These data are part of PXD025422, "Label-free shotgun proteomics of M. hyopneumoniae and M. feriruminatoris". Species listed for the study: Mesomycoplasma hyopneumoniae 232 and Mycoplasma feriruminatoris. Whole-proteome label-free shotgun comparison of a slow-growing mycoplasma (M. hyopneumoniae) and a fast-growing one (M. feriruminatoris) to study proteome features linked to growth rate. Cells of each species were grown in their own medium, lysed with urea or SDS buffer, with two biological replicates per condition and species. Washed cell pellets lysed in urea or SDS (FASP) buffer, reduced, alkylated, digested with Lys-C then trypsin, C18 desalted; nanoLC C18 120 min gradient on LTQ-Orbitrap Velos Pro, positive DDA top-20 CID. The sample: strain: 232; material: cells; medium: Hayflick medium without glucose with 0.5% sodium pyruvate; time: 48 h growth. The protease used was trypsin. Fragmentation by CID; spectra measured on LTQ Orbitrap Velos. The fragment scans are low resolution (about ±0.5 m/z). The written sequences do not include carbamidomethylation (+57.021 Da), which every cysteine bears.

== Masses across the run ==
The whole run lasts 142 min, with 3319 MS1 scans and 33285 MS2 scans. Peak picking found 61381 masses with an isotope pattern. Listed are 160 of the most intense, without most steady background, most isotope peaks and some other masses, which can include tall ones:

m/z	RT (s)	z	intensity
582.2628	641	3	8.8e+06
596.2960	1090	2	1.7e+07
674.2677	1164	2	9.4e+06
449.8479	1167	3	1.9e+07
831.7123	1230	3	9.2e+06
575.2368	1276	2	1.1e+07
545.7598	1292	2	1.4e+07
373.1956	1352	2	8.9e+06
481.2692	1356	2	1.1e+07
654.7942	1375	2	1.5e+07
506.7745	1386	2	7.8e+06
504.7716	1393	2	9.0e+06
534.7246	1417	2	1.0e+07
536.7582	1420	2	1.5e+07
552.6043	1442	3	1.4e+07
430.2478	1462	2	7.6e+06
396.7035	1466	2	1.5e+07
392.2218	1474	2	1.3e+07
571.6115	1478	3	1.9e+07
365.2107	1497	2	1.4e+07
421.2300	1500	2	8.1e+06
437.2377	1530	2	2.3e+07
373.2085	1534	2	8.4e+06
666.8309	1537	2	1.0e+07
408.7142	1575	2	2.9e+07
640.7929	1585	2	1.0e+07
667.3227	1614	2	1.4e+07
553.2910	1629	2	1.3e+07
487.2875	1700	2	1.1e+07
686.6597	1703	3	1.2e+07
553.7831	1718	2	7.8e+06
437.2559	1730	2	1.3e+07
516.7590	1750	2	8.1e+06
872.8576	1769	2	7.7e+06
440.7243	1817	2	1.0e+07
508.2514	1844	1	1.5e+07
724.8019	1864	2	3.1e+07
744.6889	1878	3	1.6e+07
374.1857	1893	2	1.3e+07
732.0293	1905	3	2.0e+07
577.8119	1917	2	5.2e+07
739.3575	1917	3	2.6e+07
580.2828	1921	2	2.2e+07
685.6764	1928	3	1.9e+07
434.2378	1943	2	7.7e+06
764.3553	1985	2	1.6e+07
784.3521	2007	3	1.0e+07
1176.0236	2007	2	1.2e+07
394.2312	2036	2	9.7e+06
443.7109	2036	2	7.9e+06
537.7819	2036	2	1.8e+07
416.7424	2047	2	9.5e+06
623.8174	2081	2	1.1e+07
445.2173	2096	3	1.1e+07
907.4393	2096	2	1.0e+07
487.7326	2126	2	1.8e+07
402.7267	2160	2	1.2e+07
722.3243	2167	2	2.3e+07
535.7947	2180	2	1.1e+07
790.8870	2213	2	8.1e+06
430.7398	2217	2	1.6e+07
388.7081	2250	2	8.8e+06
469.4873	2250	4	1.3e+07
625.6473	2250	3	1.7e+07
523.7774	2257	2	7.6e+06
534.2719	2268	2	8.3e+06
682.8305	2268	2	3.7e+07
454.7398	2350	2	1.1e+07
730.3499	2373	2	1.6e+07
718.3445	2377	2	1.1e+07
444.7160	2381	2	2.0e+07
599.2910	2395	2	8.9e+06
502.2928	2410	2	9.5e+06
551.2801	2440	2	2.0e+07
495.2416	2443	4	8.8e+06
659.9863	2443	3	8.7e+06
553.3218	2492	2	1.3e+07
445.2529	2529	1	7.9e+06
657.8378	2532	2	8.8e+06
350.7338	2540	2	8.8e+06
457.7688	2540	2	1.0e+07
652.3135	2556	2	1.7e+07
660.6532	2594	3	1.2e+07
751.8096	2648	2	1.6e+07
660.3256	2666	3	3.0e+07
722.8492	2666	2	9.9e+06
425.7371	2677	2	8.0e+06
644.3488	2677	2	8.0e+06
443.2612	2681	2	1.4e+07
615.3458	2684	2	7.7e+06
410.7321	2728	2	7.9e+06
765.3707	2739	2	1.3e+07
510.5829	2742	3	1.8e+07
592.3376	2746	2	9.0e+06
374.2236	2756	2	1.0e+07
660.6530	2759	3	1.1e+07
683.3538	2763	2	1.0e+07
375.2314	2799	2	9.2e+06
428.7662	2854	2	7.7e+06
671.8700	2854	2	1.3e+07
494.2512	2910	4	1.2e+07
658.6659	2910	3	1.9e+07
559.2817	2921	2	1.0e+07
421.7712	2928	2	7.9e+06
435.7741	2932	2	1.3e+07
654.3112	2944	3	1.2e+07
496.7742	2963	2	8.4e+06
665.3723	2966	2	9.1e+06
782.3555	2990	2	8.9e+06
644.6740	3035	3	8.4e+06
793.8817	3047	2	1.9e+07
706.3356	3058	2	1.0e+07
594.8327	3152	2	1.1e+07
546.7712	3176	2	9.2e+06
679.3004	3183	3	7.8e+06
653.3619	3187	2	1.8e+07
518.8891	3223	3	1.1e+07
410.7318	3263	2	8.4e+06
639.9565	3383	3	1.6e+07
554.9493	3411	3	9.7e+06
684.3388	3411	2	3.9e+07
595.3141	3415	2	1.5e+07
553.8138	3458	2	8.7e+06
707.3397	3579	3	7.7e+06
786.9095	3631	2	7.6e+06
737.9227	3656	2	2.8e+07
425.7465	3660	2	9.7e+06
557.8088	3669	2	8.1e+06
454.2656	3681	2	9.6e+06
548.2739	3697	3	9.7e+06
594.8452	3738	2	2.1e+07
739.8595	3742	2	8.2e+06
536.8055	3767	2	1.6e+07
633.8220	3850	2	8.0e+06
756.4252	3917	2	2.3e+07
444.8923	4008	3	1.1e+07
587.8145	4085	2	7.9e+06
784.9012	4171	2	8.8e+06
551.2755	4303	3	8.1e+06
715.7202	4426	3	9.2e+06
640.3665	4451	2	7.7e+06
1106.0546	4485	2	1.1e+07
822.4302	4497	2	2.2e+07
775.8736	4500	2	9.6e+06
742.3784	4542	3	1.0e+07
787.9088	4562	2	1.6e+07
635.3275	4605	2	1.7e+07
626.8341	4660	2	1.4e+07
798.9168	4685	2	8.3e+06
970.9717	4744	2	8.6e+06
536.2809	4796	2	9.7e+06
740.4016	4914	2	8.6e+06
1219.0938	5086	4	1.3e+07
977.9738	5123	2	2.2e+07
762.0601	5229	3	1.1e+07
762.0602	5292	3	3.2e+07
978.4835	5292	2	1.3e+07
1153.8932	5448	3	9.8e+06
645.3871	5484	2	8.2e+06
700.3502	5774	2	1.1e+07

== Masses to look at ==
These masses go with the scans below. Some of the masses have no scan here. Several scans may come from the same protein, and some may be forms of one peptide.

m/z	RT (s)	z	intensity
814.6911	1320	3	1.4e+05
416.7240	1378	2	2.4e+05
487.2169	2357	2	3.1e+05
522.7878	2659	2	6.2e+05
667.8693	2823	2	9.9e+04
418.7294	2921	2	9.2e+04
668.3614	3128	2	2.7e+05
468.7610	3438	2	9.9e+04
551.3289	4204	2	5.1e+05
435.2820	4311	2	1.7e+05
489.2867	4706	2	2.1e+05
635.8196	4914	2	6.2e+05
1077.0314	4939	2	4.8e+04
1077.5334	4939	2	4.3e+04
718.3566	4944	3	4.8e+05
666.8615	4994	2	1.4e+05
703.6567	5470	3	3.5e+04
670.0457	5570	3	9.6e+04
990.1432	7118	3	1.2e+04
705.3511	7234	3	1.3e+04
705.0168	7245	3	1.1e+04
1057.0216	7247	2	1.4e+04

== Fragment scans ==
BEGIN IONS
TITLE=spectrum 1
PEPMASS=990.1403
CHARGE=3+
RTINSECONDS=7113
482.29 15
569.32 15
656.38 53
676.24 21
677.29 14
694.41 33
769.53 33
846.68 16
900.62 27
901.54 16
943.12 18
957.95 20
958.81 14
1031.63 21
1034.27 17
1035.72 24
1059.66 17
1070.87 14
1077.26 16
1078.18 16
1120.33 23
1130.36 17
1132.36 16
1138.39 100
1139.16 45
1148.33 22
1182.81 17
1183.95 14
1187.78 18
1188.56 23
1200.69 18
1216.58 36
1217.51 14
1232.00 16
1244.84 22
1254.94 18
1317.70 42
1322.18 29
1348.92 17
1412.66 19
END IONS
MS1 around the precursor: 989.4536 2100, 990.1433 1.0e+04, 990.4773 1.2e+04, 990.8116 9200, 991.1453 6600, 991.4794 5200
Suggested sequence: FMQTSVPDIYAIGDITGQMMLSSTAYK (90%)
Source protein: Dihydrolipoamide dehydrogenase (pdhD, Q5ZZX0, Mesomycoplasma hyopneumoniae)
Peak annotations:
- y4, 482.29
- y5, 569.32
- y6, 656.38
- y7, 769.53
- y8, 900.62
- y9, 1031.63
- y11, 1216.58
- y12, 1317.70
- y21^2, 1138.39
- y22^2, 1187.78
- b6, 694.41
- b22^2, 1200.69
- b21-H2O^2, 1148.33
- y8+i, 901.54
- y11+i, 1217.51

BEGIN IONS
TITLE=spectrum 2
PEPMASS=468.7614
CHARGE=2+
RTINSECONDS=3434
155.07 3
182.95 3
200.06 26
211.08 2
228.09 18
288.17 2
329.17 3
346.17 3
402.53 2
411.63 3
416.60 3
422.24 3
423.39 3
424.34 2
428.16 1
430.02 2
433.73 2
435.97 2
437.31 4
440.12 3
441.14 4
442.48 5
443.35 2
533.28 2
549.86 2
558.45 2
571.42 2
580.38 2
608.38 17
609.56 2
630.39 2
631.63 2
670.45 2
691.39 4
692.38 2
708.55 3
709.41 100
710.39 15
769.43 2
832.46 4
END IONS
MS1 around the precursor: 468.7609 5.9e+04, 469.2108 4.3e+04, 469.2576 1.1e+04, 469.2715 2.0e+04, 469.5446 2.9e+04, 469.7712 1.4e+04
Suggested sequence: NITFSNLK (90%)
Source protein: Dihydrolipoamide dehydrogenase (pdhD, Q5ZZX0, Mesomycoplasma hyopneumoniae)
Peak annotations:
- y5, 608.38
- y6, 709.41
- b2, 228.09
- b3, 329.17
- y6-H2O, 691.39
- b2-NH3, 211.08
- a2, 200.06
- y5+i, 609.56
- y6+i, 710.39

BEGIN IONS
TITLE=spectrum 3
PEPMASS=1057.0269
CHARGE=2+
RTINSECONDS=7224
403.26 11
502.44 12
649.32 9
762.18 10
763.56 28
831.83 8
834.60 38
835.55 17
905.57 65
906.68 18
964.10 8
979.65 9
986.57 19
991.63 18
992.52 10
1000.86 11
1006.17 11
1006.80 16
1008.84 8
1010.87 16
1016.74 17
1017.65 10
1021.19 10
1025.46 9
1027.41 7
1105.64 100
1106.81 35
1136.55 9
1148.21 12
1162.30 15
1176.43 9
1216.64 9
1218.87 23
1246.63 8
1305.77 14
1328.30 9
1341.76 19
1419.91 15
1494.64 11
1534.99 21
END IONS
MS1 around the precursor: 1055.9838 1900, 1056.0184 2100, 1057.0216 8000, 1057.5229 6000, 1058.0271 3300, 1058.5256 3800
Suggested sequence: VFANFDNSIAEAANFVLDR (99%)
Source protein: Dihydrolipoamide dehydrogenase (pdhD, Q5ZZX0, Mesomycoplasma hyopneumoniae)
Peak annotations:
- y3, 403.26
- y4, 502.44
- y6, 763.56
- y7, 834.60
- y8, 905.57
- y10, 1105.64
- y11, 1218.87
- y12, 1305.77
- y13, 1419.91
- y14, 1534.99
- y9-H2O, 1016.74
- b9-NH3, 991.63
- y7+i, 835.55
- y8+i, 906.68
- b9-NH3+i, 992.52
- y10+i, 1106.81

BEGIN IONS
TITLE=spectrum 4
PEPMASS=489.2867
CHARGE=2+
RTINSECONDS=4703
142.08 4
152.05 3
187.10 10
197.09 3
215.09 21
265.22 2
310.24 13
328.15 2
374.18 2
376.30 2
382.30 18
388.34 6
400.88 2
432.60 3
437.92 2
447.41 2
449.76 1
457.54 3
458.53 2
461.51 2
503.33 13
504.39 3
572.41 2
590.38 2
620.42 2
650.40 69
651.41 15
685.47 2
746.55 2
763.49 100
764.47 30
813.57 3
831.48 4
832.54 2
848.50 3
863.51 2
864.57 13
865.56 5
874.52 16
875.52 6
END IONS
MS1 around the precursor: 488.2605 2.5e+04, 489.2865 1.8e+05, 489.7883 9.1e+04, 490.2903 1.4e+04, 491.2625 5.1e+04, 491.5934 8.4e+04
Suggested sequence: LTIFDLQK (99%)
Source protein: Dihydrolipoamide dehydrogenase (pdhD, Q5ZZX0, Mesomycoplasma hyopneumoniae)
Peak annotations:
- y3, 388.34
- y4, 503.33
- y5, 650.40
- y6, 763.49
- y6^2, 382.30
- y7, 864.57
- b2, 215.09
- b5, 590.38
- b7, 831.48
- b2-H2O, 197.09
- b3-H2O, 310.24
- b5-H2O, 572.41
- b6-H2O, 685.47
- b7-H2O, 813.57
- a2, 187.10
- a4, 447.41
- y4+i, 504.39
- y5+i, 651.41
- y6+i, 764.47
- b7+i, 832.54
- y7+i, 865.56

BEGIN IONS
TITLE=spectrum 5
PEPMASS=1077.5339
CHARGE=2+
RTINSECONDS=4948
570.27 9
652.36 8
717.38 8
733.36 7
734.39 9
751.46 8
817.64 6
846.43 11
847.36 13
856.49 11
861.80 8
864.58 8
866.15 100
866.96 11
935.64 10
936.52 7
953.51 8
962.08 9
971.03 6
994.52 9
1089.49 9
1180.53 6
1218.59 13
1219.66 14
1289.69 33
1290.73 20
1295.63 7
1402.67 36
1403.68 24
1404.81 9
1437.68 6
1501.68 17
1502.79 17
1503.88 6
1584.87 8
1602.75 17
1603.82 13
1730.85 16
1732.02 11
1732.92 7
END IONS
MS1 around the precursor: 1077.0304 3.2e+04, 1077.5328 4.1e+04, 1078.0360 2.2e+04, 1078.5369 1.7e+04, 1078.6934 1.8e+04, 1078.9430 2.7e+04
Suggested sequence: VISNHTVLAENEEFFFEK via the M+1 peak (99%)
Source protein: Dihydrolipoamide dehydrogenase (pdhD, Q5ZZX0, Mesomycoplasma hyopneumoniae)
Peak annotations:
- y4, 570.27
- y5, 717.38
- y6, 846.43
- y8, 1089.49
- y9, 1218.59
- y11, 1402.67
- y12, 1501.68
- y13, 1602.75
- y16^2, 971.03
- b6, 652.36
- b7, 751.46
- b8, 864.58
- b9, 935.64
- b15, 1730.85
- b15^2, 866.15
- y13-H2O, 1584.87
- y16-H2O^2, 962.08
- b7-H2O, 733.36
- b7-NH3, 734.39
- b8-NH3, 847.36
- y10 or b12-H2O, 1289.69
- b9+i, 936.52
- y11+i, 1403.68
- y12+i, 1502.79
- y13+i, 1603.82
- b15+i, 1732.02

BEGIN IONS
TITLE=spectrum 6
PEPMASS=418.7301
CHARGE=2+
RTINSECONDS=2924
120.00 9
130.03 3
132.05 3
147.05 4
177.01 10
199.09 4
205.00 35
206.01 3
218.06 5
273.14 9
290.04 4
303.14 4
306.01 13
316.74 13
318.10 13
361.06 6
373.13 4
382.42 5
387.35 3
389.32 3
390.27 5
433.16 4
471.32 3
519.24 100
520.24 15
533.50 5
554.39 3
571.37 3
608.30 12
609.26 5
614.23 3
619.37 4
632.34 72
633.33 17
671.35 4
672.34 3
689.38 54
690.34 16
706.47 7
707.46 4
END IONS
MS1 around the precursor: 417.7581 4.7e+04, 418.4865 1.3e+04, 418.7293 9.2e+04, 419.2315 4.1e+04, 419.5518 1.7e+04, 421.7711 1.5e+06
Suggested sequence: FGLN[Deamidated]SVAK (99%)
Source protein: Dihydrolipoamide dehydrogenase (pdhD, Q5ZZX0, Mesomycoplasma hyopneumoniae)
Peak annotations:
- y1, 147.05
- y2, 218.06
- y5, 519.24
- y6, 632.34
- y6^2, 316.74
- y7, 689.38
- b2, 205.00
- b3, 318.10
- b4, 433.16
- b5, 520.24
- b6, 619.37
- b7, 690.34
- y1-NH3, 130.03
- y6-H2O, 614.23
- y7-H2O, 671.35
- a2, 177.01
- y6+i, 633.33

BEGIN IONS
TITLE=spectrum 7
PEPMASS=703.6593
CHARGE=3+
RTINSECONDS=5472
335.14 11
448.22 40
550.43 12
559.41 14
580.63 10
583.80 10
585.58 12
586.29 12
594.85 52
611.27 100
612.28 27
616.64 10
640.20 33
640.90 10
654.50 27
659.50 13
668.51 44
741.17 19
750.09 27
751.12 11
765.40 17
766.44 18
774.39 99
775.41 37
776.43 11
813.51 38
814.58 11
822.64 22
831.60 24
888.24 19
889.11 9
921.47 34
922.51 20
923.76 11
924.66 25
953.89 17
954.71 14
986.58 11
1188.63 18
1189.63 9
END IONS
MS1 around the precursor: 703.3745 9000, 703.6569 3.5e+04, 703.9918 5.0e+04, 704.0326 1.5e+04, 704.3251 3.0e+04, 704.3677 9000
Suggested sequence: MAYTHPSLSEAFYYLCR (90%)
Source protein: Dihydrolipoamide dehydrogenase (pdhD, Q5ZZX0, Mesomycoplasma hyopneumoniae)
Peak annotations:
- y2, 335.14
- y3, 448.22
- y4, 611.27
- y5, 774.39
- y6, 921.47
- y15^2, 953.89
- b10^2, 559.41
- b11, 1188.63
- b11^2, 594.85
- b12^2, 668.51
- b13^2, 750.09
- b14^2, 831.60
- b15^2, 888.24
- b10-H2O^2, 550.43
- b12-H2O^2, 659.50
- y4+i, 612.28
- y5+i, 775.41
- y6+i, 922.51
- b11+i, 1189.63

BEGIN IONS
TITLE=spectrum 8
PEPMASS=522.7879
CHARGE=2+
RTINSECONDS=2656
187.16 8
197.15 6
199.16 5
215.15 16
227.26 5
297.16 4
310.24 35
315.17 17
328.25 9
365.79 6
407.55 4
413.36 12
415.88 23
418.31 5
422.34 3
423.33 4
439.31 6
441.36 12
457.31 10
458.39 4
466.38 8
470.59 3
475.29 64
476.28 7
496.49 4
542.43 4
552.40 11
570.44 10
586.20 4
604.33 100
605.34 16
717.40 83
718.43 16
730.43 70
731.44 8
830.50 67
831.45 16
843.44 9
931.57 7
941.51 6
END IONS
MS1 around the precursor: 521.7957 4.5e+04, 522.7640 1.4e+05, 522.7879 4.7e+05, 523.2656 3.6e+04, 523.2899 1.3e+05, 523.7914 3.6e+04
Suggested sequence: ITIIEGNER (99%)
Source protein: Dihydrolipoamide dehydrogenase (pdhD, Q5ZZX0, Mesomycoplasma hyopneumoniae)
Peak annotations:
- y3, 418.31
- y4, 475.29
- y5, 604.33
- y6, 717.40
- y7, 830.50
- y7^2, 415.88
- y8, 931.57
- y8^2, 466.38
- b2, 215.15
- b3, 328.25
- b4, 441.36
- b5, 570.44
- b2-H2O, 197.15
- b3-H2O, 310.24
- b4-H2O, 423.33
- b5-H2O, 552.40
- a2, 187.16
- a4, 413.36
- a5, 542.43
- y4-H2O or y8-H2O^2, 457.31
- y4+i, 476.28
- y5+i, 605.34
- y6+i, 718.43
- y7+i, 831.45

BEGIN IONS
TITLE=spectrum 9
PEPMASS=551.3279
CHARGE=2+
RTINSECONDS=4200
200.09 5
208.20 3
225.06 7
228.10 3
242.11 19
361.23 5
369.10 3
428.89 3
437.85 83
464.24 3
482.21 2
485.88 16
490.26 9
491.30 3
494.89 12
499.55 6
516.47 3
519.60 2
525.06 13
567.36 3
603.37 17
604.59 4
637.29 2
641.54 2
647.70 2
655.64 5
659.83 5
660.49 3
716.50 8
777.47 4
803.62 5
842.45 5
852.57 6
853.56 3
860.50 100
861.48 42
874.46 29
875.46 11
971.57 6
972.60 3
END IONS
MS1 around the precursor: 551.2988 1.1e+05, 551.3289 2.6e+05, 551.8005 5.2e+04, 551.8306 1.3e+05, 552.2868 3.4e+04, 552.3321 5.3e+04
Suggested sequence: LQGSILETLK (99%)
Source protein: Dihydrolipoamide dehydrogenase (pdhD, Q5ZZX0, Mesomycoplasma hyopneumoniae)
Peak annotations:
- y3, 361.23
- y4, 490.26
- y5, 603.37
- y6, 716.50
- y7, 803.62
- y8, 860.50
- y9^2, 494.89
- b2, 242.11
- y9-NH3, 971.57
- y9-H2O^2, 485.88
- b2-NH3, 225.06
- b4-NH3, 369.10
- b5-NH3, 482.21
- y4+i, 491.30
- y8+i, 861.48
- y9-NH3+i, 972.60

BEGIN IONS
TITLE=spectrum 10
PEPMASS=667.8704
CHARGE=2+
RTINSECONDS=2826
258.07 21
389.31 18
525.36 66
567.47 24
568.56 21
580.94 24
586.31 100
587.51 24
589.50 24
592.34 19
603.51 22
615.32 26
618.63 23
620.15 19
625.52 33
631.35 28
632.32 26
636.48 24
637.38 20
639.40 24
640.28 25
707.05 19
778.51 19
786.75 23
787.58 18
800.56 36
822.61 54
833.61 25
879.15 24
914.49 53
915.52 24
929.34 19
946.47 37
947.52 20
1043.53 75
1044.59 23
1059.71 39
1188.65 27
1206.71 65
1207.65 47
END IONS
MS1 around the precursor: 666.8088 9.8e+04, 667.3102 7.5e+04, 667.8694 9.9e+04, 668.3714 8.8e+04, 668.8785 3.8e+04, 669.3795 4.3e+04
Suggested sequence: KYENGQLLLEK (99%)
Source protein: Dihydrolipoamide dehydrogenase (pdhD, Q5ZZX0, Mesomycoplasma hyopneumoniae)
Peak annotations:
- y3, 389.31
- y5, 615.32
- y7, 800.56
- y8, 914.49
- y9, 1043.53
- y10, 1206.71
- b5, 592.34
- b7, 833.61
- b8, 946.47
- b9, 1059.71
- b10, 1188.65
- y2-H2O, 258.07
- y8+i, 915.52
- b8+i, 947.52
- y9+i, 1044.59
- y10+i, 1207.65

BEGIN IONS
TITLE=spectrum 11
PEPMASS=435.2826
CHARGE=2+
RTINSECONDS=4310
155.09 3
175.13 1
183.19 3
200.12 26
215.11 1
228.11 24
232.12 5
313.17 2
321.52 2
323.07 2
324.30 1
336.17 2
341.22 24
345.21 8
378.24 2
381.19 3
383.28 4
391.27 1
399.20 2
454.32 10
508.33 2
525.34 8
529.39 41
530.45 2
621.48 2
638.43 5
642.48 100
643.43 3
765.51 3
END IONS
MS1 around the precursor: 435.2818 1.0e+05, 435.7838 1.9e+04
Suggested sequence: NILLAIGR (99%)
Source protein: Dihydrolipoamide dehydrogenase (pdhD, Q5ZZX0, Mesomycoplasma hyopneumoniae)
Peak annotations:
- y1, 175.13
- y2, 232.12
- y3, 345.21
- y5, 529.39
- y6, 642.48
- b2, 228.11
- b3, 341.22
- b4, 454.32
- b5, 525.34
- b6, 638.43
- a2, 200.12
- a3, 313.17
- y5+i, 530.45
- y6+i, 643.43

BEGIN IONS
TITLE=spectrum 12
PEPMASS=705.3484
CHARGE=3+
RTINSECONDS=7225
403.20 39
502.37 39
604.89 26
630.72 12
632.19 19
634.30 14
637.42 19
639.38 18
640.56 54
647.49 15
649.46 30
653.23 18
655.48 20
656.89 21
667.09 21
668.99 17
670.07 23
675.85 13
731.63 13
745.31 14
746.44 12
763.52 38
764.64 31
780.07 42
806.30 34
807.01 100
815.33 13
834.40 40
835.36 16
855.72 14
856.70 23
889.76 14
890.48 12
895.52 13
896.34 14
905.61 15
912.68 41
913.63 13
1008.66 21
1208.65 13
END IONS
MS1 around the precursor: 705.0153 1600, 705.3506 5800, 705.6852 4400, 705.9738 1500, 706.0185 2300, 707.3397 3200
Suggested sequence: VFANFDNSIAEAANFVLDR via the M+1 peak (95%)
Source protein: Dihydrolipoamide dehydrogenase (pdhD, Q5ZZX0, Mesomycoplasma hyopneumoniae)
Peak annotations:
- y3, 403.20
- y4, 502.37
- y5, 649.46
- y6, 763.52
- y7, 834.40
- y8, 905.61
- y12^2, 653.23
- b8, 895.52
- b9, 1008.66
- b11, 1208.65
- b11^2, 604.89
- b12^2, 640.56
- b13^2, 675.85
- b15^2, 806.30
- b17^2, 912.68
- b13-H2O^2, 667.09
- y7+i, 835.36

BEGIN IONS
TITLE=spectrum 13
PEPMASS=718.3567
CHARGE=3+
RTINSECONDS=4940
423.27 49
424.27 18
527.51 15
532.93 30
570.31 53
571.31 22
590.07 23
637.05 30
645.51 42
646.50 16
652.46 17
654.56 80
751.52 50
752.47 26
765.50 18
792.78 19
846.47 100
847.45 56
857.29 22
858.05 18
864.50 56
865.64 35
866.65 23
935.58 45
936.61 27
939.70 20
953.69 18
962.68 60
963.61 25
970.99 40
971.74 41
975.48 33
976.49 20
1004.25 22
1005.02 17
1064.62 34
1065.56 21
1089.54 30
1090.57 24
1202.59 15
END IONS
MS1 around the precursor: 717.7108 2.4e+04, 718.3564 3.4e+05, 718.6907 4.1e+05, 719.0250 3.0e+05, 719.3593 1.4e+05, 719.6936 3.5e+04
Suggested sequence: VISNHTVLAENEEFFFEK (99%)
Source protein: Dihydrolipoamide dehydrogenase (pdhD, Q5ZZX0, Mesomycoplasma hyopneumoniae)
Peak annotations:
- y3, 423.27
- y4, 570.31
- y6, 846.47
- y7, 975.48
- y8, 1089.54
- y10^2, 645.51
- y16^2, 970.99
- b6, 652.46
- b8, 864.50
- b9, 935.58
- b10, 1064.62
- b10^2, 532.93
- b11^2, 590.07
- b12^2, 654.56
- b16^2, 939.70
- b17^2, 1004.25
- y12^2 or b7, 751.52
- b14^2 or y13-H2O^2, 792.78
- y3+i, 424.27
- y4+i, 571.31
- y6+i, 847.45
- b8+i, 865.64
- b9+i, 936.61
- y7+i, 976.49
- b10+i, 1065.56
- y8+i, 1090.57

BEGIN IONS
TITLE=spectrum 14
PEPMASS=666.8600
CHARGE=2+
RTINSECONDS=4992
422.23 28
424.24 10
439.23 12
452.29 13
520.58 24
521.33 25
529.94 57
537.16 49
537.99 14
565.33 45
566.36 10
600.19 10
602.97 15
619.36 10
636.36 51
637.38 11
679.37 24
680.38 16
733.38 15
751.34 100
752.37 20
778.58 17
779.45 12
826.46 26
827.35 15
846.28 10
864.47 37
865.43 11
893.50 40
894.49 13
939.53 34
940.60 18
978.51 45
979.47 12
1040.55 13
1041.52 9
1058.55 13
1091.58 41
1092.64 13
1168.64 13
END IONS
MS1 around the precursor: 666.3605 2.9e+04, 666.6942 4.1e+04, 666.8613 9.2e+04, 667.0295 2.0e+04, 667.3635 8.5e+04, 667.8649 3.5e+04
Suggested sequence: QLLNLDVDFQK (99%)
Source protein: Dihydrolipoamide dehydrogenase (pdhD, Q5ZZX0, Mesomycoplasma hyopneumoniae)
Peak annotations:
- y3, 422.23
- y4, 537.16
- y5, 636.36
- y6, 751.34
- y7, 864.47
- y8, 978.51
- y9, 1091.58
- y10^2, 602.97
- b9, 1058.55
- y5-NH3, 619.36
- y6-H2O, 733.38
- b4-NH3, 452.29
- b5-NH3, 565.33
- b6-H2O, 679.37
- b8-H2O, 893.50
- b9-H2O, 1040.55
- b10-H2O, 1168.64
- y4+i, 537.99
- b5-NH3+i, 566.36
- y5+i, 637.38
- y6+i, 752.37
- y7+i, 865.43
- y8+i, 979.47
- y9+i, 1092.64

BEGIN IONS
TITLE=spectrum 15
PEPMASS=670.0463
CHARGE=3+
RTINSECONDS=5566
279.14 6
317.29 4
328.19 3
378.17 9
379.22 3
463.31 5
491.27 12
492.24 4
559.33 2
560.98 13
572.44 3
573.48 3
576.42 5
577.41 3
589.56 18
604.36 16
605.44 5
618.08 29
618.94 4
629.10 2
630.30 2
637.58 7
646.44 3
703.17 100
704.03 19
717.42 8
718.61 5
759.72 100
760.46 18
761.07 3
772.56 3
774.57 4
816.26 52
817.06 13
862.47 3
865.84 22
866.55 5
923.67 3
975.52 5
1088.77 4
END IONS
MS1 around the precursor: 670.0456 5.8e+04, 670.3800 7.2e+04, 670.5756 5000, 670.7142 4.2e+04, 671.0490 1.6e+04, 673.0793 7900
Suggested sequence: YDVIIIGGGPGGHSLAAILGK (99%)
Source protein: Dihydrolipoamide dehydrogenase (pdhD, Q5ZZX0, Mesomycoplasma hyopneumoniae)
Peak annotations:
- y3, 317.29
- y6, 572.44
- y8, 772.56
- y12^2, 560.98
- y13^2, 589.56
- y14^2, 618.08
- y15^2, 646.44
- y16^2, 703.17
- y17^2, 759.72
- y18^2, 816.26
- y19^2, 865.84
- b2, 279.14
- b3, 378.17
- b4, 491.27
- b5, 604.36
- b6, 717.42
- b7, 774.57
- b3+i, 379.22
- b4+i, 492.24
- b5+i, 605.44

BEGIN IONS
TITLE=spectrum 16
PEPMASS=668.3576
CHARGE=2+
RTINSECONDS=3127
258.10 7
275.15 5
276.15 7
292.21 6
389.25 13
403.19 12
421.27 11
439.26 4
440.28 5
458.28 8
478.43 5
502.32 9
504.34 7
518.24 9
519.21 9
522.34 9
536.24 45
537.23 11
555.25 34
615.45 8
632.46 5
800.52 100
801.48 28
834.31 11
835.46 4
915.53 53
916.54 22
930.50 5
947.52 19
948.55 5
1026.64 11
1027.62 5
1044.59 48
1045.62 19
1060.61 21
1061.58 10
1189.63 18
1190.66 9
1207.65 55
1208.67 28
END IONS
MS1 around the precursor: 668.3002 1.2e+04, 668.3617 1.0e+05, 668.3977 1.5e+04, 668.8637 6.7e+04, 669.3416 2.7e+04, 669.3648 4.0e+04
Relative to scan 10, the neutral mass is about 0.97 Da heavier. Recurring here: scan 10's y3, y5 and y7.
Suggested sequence: KYEN[Deamidated]GQLLLEK (99%)
Source protein: Dihydrolipoamide dehydrogenase (pdhD, Q5ZZX0, Mesomycoplasma hyopneumoniae)
Peak annotations:
- y2, 276.15
- y3, 389.25
- y4, 502.32
- y5, 615.45
- y7, 800.52
- y8, 915.53
- y8^2, 458.28
- y9, 1044.59
- y10, 1207.65
- b2, 292.21
- b3, 421.27
- b4, 536.24
- b7, 834.31
- b8, 947.52
- b9, 1060.61
- b10, 1189.63
- y2-H2O, 258.10
- y9-H2O, 1026.64
- b2-NH3, 275.15
- b3-H2O, 403.19
- b4-H2O, 518.24
- b8-NH3, 930.50
- b4+i, 537.23
- y7+i, 801.48
- b7+i, 835.46
- y8+i, 916.54
- b8+i, 948.55
- y9+i, 1045.62
- b9+i, 1061.58
- y10+i, 1208.67

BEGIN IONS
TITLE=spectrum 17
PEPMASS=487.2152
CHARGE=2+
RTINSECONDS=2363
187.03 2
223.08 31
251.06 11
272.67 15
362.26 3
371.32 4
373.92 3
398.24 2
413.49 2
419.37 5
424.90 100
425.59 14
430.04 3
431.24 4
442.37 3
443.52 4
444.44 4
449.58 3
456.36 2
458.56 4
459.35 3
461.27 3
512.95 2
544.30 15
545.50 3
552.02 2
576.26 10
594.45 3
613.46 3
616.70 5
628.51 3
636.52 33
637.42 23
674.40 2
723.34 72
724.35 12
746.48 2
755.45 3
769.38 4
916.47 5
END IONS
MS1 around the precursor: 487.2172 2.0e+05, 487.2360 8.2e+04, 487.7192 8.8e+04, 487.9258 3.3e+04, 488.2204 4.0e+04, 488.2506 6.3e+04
Suggested sequence: SYFDNAEK (65%)
Source protein: Dihydrolipoamide dehydrogenase (pdhD, Q5ZZX0, Mesomycoplasma hyopneumoniae), if the peptide is right
Peak annotations:
- y4, 461.27
- y5, 576.26
- y6, 723.34
- y6^2, 362.26
- b2, 251.06
- b3, 398.24
- a2, 223.08
- y6+i, 724.35

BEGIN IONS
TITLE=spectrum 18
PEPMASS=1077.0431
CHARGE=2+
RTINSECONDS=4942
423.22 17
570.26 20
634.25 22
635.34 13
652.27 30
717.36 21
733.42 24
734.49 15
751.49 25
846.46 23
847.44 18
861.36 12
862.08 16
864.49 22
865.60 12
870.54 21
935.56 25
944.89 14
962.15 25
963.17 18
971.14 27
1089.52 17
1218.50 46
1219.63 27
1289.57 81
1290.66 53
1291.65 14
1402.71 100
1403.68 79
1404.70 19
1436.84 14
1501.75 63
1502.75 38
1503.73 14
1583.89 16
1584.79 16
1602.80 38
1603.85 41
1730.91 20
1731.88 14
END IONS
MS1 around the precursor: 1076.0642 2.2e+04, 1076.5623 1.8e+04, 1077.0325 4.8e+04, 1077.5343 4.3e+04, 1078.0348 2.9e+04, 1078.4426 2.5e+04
Same neutral mass as scan 13, in a different charge state and at about the same time. The peaks in common include scan 13's b6, b8, b9, y3, y4, y8 and y16^2.
Suggested sequence: VISNHTVLAENEEFFFEK (90%)
Source protein: Dihydrolipoamide dehydrogenase (pdhD, Q5ZZX0, Mesomycoplasma hyopneumoniae)
Peak annotations:
- y3, 423.22
- y4, 570.26
- y5, 717.36
- y8, 1089.52
- y9, 1218.50
- y10, 1289.57
- y11, 1402.71
- y12, 1501.75
- y13, 1602.80
- y14^2, 870.54
- y16^2, 971.14
- b6, 652.27
- b7, 751.49
- b8, 864.49
- b9, 935.56
- b13, 1436.84
- b14, 1583.89
- b15, 1730.91
- y16-H2O^2, 962.15
- b6-H2O, 634.25
- b7-H2O, 733.42
- y6 or b8-H2O, 846.46
- b8+i, 865.60
- y9+i, 1219.63
- y10+i, 1290.66
- y11+i, 1403.68
- y12+i, 1502.75
- y13+i, 1603.85
- b15+i, 1731.88

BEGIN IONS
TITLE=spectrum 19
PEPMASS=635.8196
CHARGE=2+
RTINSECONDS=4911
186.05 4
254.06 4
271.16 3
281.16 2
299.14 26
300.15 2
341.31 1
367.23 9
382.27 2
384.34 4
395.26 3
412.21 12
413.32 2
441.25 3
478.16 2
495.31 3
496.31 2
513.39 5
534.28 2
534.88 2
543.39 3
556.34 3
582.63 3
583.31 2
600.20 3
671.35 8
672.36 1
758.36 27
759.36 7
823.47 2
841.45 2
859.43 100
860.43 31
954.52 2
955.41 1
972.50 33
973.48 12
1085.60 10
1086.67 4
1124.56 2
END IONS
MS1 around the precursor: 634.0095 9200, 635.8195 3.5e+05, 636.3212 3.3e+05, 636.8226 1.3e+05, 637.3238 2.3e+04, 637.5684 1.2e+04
Suggested sequence: ANLITSDDFFK (99%)
Source protein: Dihydrolipoamide dehydrogenase (pdhD, Q5ZZX0, Mesomycoplasma hyopneumoniae)
Peak annotations:
- y3, 441.25
- y4, 556.34
- y5, 671.35
- y6, 758.36
- y7, 859.43
- y8, 972.50
- y9, 1085.60
- y9^2, 543.39
- b2, 186.05
- b3, 299.14
- b4, 412.21
- b5, 513.39
- b10, 1124.56
- y7-H2O, 841.45
- y8-H2O, 954.52
- b3-H2O, 281.16
- b4-NH3, 395.26
- b5-H2O, 495.31
- b6-NH3, 583.31
- a3, 271.16
- a4, 384.34
- b4+i, 413.32
- y5+i, 672.36
- y6+i, 759.36
- y7+i, 860.43
- y8+i, 973.48
- y9+i, 1086.67

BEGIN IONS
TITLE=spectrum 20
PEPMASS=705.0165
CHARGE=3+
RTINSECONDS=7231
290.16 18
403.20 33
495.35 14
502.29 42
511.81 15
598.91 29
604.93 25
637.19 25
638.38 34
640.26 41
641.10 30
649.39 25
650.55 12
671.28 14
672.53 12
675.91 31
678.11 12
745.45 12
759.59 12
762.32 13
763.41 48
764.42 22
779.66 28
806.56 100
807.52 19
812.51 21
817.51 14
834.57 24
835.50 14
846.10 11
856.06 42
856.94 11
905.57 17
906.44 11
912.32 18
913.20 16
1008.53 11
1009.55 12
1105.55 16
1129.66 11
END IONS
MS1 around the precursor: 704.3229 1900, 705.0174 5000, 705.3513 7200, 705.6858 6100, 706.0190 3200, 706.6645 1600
Same neutral mass as scan 3, at another charge and at about the same time. Recurring here: scan 3's y3, y4, y6, y7, y8 and y10.
Suggested sequence: VFANFDNSIAEAANFVLDR (90%)
Source protein: Dihydrolipoamide dehydrogenase (pdhD, Q5ZZX0, Mesomycoplasma hyopneumoniae)
Peak annotations:
- y2, 290.16
- y3, 403.20
- y4, 502.29
- y5, 649.39
- y6, 763.41
- y7, 834.57
- y8, 905.57
- y10, 1105.55
- b9, 1008.53
- b11^2, 604.93
- b12^2, 640.26
- b13^2, 675.91
- b15^2, 806.56
- b16^2, 856.06
- b17^2, 912.32
- y6-H2O, 745.45
- y7-NH3, 817.51
- y5+i, 650.55
- y6+i, 764.42
- y7+i, 835.50
- y8+i, 906.44

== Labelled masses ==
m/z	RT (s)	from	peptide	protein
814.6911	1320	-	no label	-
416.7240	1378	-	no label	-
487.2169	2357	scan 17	SYFDNAEK (uncertain)	pdhD, if the peptide is right
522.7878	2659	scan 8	ITIIEGNER	pdhD
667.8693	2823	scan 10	KYENGQLLLEK	pdhD
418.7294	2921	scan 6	FGLN[Deamidated]SVAK	pdhD
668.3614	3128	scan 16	KYEN[Deamidated]GQLLLEK	pdhD
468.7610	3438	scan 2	NITFSNLK	pdhD
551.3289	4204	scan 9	LQGSILETLK	pdhD
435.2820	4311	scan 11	NILLAIGR	pdhD
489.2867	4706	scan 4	LTIFDLQK	pdhD
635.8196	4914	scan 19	ANLITSDDFFK	pdhD
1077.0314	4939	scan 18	VISNHTVLAENEEFFFEK	pdhD
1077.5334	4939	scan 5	VISNHTVLAENEEFFFEK via the M+1 peak	pdhD
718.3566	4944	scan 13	VISNHTVLAENEEFFFEK	pdhD
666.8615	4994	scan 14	QLLNLDVDFQK	pdhD
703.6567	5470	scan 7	MAYTHPSLSEAFYYLCR	pdhD
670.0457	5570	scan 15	YDVIIIGGGPGGHSLAAILGK	pdhD
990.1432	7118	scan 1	FMQTSVPDIYAIGDITGQMMLSSTAYK	pdhD
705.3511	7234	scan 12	VFANFDNSIAEAANFVLDR via the M+1 peak	pdhD
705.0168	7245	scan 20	VFANFDNSIAEAANFVLDR	pdhD
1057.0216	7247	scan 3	VFANFDNSIAEAANFVLDR	pdhD

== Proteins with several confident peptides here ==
- Scans 1, 2, 3, 4, 5, 6, 7, 8, 9, 10, 11, 12, 13, 14, 15, 16, 18, 19 and 20: 14 peptides of Dihydrolipoamide dehydrogenase (pdhD, Q5ZZX0, Mesomycoplasma hyopneumoniae). These scans cover residues 4-24, 68-75, 92-101, 114-131, 151-161, 192-219, 232-242, 253-260, 285-311, 353-363 and 421-453 of its 454 residues. Scan 17 may belong here too.